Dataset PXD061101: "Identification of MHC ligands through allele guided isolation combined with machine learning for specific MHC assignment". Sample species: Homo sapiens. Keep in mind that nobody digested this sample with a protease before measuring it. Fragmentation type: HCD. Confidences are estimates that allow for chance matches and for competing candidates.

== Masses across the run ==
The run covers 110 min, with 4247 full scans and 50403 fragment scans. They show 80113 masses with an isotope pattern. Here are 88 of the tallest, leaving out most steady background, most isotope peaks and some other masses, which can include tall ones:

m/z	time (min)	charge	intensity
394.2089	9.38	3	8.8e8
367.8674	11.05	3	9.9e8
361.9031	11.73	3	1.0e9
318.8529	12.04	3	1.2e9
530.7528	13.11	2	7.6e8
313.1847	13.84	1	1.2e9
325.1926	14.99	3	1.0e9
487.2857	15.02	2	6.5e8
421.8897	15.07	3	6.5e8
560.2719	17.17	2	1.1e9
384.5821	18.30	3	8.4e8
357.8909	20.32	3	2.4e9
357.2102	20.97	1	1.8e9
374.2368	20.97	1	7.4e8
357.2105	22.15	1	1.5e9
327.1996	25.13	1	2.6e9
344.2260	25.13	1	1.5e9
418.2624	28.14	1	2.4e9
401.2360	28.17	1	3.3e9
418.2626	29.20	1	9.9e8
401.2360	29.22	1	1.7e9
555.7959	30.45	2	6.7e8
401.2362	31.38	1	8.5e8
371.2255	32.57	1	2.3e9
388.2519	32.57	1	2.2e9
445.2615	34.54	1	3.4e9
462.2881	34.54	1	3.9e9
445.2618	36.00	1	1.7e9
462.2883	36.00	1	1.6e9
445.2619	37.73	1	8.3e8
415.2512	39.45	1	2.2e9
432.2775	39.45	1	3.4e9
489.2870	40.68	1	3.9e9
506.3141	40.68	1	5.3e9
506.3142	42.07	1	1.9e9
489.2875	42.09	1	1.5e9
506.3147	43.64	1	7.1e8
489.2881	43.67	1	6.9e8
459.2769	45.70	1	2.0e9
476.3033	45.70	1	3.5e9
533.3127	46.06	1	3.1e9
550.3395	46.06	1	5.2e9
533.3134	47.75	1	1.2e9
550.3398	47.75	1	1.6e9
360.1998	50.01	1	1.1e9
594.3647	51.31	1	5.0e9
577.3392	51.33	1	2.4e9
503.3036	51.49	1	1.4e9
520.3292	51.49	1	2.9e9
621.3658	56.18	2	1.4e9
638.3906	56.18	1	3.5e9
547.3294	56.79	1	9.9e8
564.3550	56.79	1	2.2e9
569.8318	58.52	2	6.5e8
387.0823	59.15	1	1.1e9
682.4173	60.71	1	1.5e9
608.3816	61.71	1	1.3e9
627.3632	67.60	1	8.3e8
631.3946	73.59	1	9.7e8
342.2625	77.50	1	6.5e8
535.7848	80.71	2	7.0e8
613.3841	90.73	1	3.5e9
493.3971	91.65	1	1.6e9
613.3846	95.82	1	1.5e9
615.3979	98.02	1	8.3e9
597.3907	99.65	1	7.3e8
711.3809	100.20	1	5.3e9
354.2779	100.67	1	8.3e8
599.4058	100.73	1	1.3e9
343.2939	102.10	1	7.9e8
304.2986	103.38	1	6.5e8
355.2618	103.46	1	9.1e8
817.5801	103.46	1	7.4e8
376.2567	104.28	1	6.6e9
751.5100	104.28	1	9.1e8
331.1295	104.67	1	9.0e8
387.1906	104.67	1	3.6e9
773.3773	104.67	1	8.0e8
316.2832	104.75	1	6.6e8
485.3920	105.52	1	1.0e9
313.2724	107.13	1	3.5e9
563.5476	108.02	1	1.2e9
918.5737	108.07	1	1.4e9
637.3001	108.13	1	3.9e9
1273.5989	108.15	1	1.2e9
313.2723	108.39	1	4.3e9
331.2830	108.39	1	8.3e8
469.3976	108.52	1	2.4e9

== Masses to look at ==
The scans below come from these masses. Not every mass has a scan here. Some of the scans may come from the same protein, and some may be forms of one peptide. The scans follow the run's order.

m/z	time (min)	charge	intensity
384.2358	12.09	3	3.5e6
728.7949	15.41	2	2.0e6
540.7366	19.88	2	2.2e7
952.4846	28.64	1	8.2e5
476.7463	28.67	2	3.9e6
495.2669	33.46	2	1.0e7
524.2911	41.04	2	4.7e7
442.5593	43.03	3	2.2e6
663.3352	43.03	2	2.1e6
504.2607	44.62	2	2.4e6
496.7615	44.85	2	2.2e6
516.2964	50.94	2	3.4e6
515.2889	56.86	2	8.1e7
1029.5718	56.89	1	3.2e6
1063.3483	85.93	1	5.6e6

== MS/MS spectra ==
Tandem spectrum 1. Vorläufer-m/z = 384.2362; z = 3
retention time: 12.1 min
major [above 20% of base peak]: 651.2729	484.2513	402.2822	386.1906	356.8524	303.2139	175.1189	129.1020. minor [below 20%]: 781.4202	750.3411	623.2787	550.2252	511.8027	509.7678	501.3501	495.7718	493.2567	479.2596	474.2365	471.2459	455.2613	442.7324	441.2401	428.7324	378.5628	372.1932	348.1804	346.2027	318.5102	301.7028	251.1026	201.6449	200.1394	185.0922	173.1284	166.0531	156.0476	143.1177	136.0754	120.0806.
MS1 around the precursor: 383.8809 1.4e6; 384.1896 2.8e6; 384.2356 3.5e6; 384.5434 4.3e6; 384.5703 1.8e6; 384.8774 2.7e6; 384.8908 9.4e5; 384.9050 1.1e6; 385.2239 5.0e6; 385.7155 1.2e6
Assignments: 781.4202 [y6] | 455.2613 [y7^2+] | 511.8027 [y8^2+] | 129.1020 [y1-18] | 378.5628 [parent-17^3+] | 136.0754 [immonium Y]
Hits: {"KLKDYLRSK": "90%"}
Likely also present: DYRDTVVKR, charge 3, m/z 384.54; its peaks: 175.1189 [y1] | 303.2139 [y2] | 402.2822 [y3] | 501.3501 [y4] | 550.2252 [b4] | 651.2729 [b5] | 750.3411 [b6]

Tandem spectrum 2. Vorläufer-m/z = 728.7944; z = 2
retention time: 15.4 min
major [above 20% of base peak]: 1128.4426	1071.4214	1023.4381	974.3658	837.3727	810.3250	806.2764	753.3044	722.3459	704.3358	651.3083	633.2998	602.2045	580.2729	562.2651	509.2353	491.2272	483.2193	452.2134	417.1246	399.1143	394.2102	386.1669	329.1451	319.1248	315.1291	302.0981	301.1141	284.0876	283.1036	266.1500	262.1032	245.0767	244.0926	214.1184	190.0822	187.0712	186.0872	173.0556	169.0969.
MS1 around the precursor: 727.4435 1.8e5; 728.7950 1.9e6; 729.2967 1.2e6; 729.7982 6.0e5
Assignments: 262.1032 [y2] | 319.1248 [y3] | 806.2764 [y8] | 974.3658 [y10] | 1071.4214 [y11] | 1128.4426 [y12] | 214.1184 [b3] | 329.1451 [b4] | 386.1669 [b5] | 483.2193 [b6] | 580.2729 [b7] | 651.3083 [b8] | 722.3459 [b9] | 837.3727 [b10] | 1023.4381 [b12] | 244.0926 [y2-18] | 245.0767 [y2-17] | 301.1141 [y3-18] | 302.0981 [y3-17] | 417.1246 [y4-17] | 602.2045 [y6-18] | 562.2651 [b7-18] | 633.2998 [b8-18] | 704.3358 [b9-18] | 169.0969 [int PA] | 173.0556 [int DG] | 186.0872 [int GQ] | 187.0712 [int AD] | 266.1500 [int PPA] | 315.1291 [int AADG] | 452.2134 [int PPAAD] | 509.2353 [int PPAADG]
Hits: {"AAADGPPAADGEDGQD": "99%"}

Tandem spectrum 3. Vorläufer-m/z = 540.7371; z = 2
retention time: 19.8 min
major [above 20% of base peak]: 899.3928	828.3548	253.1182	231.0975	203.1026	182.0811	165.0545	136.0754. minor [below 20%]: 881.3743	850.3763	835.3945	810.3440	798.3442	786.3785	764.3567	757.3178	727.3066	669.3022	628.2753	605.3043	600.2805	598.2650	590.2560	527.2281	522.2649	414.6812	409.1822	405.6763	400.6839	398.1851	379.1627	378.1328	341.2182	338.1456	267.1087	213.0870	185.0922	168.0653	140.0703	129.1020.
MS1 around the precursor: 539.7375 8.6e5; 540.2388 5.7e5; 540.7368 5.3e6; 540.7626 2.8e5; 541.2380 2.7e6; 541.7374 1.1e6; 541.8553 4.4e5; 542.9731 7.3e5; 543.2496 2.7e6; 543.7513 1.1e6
Assignments: 182.0811 [y1] | 253.1182 [y2] | 590.2560 [y5] | 850.3763 [y7] | 231.0975 [b2] | 378.1328 [b3] | 628.2753 [b5] | 757.3178 [b6] | 379.1627 [b6^2+] | 828.3548 [b7] | 414.6812 [b7^2+] | 899.3928 [b8] | 786.3785 [y7-64] | 213.0870 [b2-18] | 764.3567 [b7-64] | 810.3440 [b7-18] | 405.6763 [b7-18^2+] | 835.3945 [b8-64] | 881.3743 [b8-18] | 203.1026 [a2] | 600.2805 [a5] | 267.1087 [int HE] | 338.1456 [int HEA] | 398.1851 [int M[Oxidation]IH] | 409.1822 [int HEAA] | 527.2281 [int EM[Oxidation]IH] | 136.0754 [immonium Y]
Hits: {"TEM[Oxidation]IHEAAY": "99%"}

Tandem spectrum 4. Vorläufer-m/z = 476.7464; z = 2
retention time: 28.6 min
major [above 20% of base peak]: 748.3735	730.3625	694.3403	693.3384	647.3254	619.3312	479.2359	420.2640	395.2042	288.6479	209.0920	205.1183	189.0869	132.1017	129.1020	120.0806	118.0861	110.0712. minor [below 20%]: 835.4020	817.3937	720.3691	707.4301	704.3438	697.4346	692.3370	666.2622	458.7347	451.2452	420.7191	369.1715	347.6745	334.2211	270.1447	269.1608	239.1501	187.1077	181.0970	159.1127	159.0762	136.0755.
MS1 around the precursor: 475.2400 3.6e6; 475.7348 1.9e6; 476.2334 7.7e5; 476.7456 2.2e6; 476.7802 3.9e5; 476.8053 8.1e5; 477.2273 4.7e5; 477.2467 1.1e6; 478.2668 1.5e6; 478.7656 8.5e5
Assignments: 118.0861 [y1] | 205.1183 [y2] | 209.0920 [b2] | 479.2359 [b4] | 288.6479 [b5^2+] | 647.3254 [b6] | 748.3735 [b7] | 835.4020 [b8] | 187.1077 [y2-18] | 730.3625 [b7-18] | 817.3937 [b8-18] | 181.0970 [a2] | 619.3312 [a6] | 189.0869 [int TS] | 270.1447 [int PAT]
Hits: {"[Gln->pyro-Glu]-QPRNPATSV": "99%"}

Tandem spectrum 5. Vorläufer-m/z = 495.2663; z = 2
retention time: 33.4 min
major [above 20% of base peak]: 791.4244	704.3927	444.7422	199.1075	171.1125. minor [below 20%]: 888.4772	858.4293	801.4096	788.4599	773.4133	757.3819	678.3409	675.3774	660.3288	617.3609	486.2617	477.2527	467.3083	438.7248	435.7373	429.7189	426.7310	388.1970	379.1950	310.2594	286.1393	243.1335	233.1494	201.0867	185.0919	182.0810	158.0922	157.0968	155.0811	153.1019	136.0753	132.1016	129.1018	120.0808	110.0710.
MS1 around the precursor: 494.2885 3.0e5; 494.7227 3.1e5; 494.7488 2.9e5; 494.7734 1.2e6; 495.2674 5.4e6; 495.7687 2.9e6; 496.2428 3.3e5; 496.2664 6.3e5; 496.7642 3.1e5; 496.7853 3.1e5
Assignments: 132.1016 [y1] | 617.3609 [y5] | 704.3927 [y6] | 791.4244 [y7] | 888.4772 [y8] | 444.7422 [y8^2+] | 199.1075 [b2] | 286.1393 [b3] | 858.4293 [b8] | 429.7189 [b8^2+] | 243.1335 [y2-18] | 773.4133 [y7-18] | 435.7373 [y8-18^2+] | 171.1125 [a2] | 486.2617 [parent-18^2+] | 157.0968 [int PS-28] | 185.0919 [int PS]
Hits: {"TPSSSRLEL": "99%"}

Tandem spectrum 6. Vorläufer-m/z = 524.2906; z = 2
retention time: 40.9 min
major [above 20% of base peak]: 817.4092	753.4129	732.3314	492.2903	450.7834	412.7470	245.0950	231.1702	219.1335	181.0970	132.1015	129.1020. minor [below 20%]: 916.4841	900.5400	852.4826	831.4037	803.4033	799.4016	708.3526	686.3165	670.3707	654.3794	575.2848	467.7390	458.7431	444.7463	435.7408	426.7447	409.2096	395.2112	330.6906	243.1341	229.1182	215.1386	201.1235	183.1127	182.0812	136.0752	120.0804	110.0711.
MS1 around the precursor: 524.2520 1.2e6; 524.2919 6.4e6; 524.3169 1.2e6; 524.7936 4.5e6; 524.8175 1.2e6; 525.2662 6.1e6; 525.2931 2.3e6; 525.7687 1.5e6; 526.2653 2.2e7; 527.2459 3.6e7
Assignments: 132.1015 [y1] | 231.1702 [y2] | 900.5400 [y8] | 245.0950 [b2] | 575.2848 [b5] | 817.4092 [b7] | 409.2096 [b7^2+] | 916.4841 [b8] | 458.7431 [b8^2+] | 181.0970 [b2-64] | 753.4129 [b7-64] | 799.4016 [b7-18] | 852.4826 [b8-64] | 492.2903 [parent-64^2+] | 201.1235 [int EV-28] | 215.1386 [int TI] | 229.1182 [int EV] | 243.1341 [int IE]
Hits: {"M[Oxidation]PTKTIEVL": "99%"}

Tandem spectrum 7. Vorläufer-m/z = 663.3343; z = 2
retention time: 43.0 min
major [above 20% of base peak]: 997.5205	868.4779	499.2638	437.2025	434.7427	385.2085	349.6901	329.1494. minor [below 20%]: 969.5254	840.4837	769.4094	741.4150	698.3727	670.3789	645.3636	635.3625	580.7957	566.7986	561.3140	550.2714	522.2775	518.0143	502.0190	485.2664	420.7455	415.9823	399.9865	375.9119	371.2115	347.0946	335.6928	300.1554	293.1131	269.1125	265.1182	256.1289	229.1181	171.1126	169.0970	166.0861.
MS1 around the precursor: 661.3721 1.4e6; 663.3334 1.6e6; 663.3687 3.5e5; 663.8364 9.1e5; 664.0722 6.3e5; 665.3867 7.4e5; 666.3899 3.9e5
Assignments: 166.0861 [y1] | 329.1494 [y2] | 561.3140 [b4] | 698.3727 [b5] | 349.6901 [b5^2+] | 769.4094 [b6] | 385.2085 [b6^2+] | 868.4779 [b7] | 434.7427 [b7^2+] | 997.5205 [b8] | 499.2638 [b8^2+] | 580.7957 [b9^2+] | 670.3789 [a5] | 741.4150 [a6] | 840.4837 [a7] | 969.5254 [a8] | 171.1126 [int AV] | 229.1181 [int VE] | 265.1182 [int EY-28] | 293.1131 [int EY] | 300.1554 [int AVE]
Hits: {"RLYQHAVEYF": "99%"}

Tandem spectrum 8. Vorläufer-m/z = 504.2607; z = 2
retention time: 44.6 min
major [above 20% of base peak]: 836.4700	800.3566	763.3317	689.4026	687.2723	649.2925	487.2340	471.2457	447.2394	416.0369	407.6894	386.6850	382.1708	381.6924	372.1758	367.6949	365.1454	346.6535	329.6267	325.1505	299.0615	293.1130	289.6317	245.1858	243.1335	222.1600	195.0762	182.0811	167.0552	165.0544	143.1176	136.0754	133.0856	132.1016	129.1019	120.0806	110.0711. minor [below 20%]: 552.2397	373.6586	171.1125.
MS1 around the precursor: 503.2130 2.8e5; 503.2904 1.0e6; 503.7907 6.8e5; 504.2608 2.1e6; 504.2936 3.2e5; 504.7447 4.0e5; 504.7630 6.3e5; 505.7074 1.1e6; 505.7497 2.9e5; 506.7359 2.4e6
Assignments: 132.1016 [y1] | 245.1858 [y2] | 447.2394 [y8^2+] | 346.6535 [b6^2+] | 763.3317 [b7] | 382.1708 [b7^2+] | 195.0762 [b2-17] | 373.6586 [b7-17^2+] | 649.2925 [int PDEVHA] | 110.0711 [immonium H]
Hits: {"NPDEVHAIL": "99%"}

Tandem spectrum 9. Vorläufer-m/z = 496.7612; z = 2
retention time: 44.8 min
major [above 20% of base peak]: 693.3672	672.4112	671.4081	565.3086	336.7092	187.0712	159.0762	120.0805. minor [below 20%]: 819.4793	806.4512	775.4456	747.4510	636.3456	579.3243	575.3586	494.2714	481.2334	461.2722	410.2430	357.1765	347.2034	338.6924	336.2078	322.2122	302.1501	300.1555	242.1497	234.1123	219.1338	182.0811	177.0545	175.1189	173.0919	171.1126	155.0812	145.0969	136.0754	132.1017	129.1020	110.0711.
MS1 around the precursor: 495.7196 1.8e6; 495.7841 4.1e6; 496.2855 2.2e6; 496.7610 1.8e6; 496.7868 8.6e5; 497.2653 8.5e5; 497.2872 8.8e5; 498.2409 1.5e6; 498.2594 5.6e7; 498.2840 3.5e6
Assignments: 175.1189 [y1] | 347.2034 [y3] | 494.2714 [y4] | 565.3086 [y5] | 636.3456 [y6] | 693.3672 [y7] | 806.4512 [y8] | 187.0712 [b2] | 300.1555 [b3] | 357.1765 [b4] | 159.0762 [a2] | 145.0969 [int AT-28] | 155.0812 [int AT-18] | 171.1126 [int LG] | 173.0919 [int AT] | 242.1497 [int ALG] | 120.0805 [immonium F]
Hits: {"DALGAAFATR": "99%"}

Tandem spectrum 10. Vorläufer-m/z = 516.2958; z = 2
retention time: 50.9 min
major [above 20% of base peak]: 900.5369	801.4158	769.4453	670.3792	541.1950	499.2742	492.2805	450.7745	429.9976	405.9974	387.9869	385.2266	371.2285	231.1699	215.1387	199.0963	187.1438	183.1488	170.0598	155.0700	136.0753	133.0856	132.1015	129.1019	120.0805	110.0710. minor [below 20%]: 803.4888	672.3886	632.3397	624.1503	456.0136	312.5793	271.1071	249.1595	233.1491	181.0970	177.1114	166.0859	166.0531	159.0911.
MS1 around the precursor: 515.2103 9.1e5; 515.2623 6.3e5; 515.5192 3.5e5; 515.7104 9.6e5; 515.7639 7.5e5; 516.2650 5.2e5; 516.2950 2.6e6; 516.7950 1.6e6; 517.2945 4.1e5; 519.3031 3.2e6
Against scan 6, this peptide measures about 15.99 Da lighter. Recurring here: scan 6's y1, y2 and y8. Shifted by that mass: scan 6's b7 to 801.4158.
Assignments: 132.1015 [y1] | 231.1699 [y2] | 803.4888 [y7] | 900.5369 [y8] | 450.7745 [y8^2+] | 801.4158 [b7] | 670.3792 [int PTKTIE]
Hits: {"MPTKTIEVL": "95%"}

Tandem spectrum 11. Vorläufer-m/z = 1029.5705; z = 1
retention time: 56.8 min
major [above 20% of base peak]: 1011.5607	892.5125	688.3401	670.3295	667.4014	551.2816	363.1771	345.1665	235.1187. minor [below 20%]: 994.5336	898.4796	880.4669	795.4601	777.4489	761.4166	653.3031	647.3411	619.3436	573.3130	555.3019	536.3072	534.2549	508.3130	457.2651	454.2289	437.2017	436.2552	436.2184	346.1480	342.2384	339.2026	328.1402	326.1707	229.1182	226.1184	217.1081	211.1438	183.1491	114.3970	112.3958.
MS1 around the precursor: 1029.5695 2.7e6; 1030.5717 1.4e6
Assignments: 342.2384 [y3] | 457.2651 [y4] | 667.4014 [y6] | 795.4601 [y7] | 892.5125 [y8] | 235.1187 [b2] | 363.1771 [b3] | 573.3130 [b5] | 688.3401 [b6] | 898.4796 [b8] | 777.4489 [y7-18] | 555.3019 [b5-18] | 670.3295 [b6-18] | 880.4669 [b8-18] | 1011.5607 [parent-18] | 183.1491 [int PI-28] | 211.1438 [int PI] | 226.1184 [int PQ] | 229.1182 [int ID] | 326.1707 [int PID] | 339.2026 [int QPI] | 436.2552 [int PQPI] | 454.2289 [int QPID] | 536.3072 [int PIDPL] | 551.2816 [int PQPID]
Hits: {"HPQPIDPLL": "99%"}

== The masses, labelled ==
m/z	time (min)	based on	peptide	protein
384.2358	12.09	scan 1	KLKDYLRSK	VPS4A
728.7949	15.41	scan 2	AAADGPPAADGEDGQD	TXNDC5
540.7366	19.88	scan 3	TEM[Oxidation]IHEAAY	PMPCA
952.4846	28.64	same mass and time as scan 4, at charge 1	[Gln->pyro-Glu]-QPRNPATSV	AMBRA1
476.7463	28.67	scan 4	[Gln->pyro-Glu]-QPRNPATSV	AMBRA1
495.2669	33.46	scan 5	TPSSSRLEL	AMBRA1
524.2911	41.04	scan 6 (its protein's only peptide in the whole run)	M[Oxidation]PTKTIEVL	MRPL48 (rests on one peptide)
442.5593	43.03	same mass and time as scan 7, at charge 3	RLYQHAVEYF	VPS4A
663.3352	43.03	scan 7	RLYQHAVEYF	VPS4A
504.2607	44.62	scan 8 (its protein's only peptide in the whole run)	NPDEVHAIL	FAM83D (rests on one peptide)
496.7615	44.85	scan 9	DALGAAFATR	VCPIP1
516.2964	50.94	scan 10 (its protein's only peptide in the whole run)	MPTKTIEVL	MRPL48 (rests on one peptide)
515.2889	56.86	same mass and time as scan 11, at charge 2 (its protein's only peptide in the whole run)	HPQPIDPLL	CAND1 (rests on one peptide)
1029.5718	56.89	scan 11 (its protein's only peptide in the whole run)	HPQPIDPLL	CAND1 (rests on one peptide)
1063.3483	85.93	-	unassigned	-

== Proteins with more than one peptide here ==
- Scans 1 and 7: 2 peptides of Vacuolar protein sorting-associated protein 4A (VPS4A, Q9UN37). These scans cover residues 30-39 and 69-77 of its 437 residues.
- Scans 4 and 5: 2 peptides of Activating molecule in BECN1-regulated autophagy protein 1 (AMBRA1, Q9C0C7). These scans cover residues 626-634 and 1091-1099 of its 1298 residues.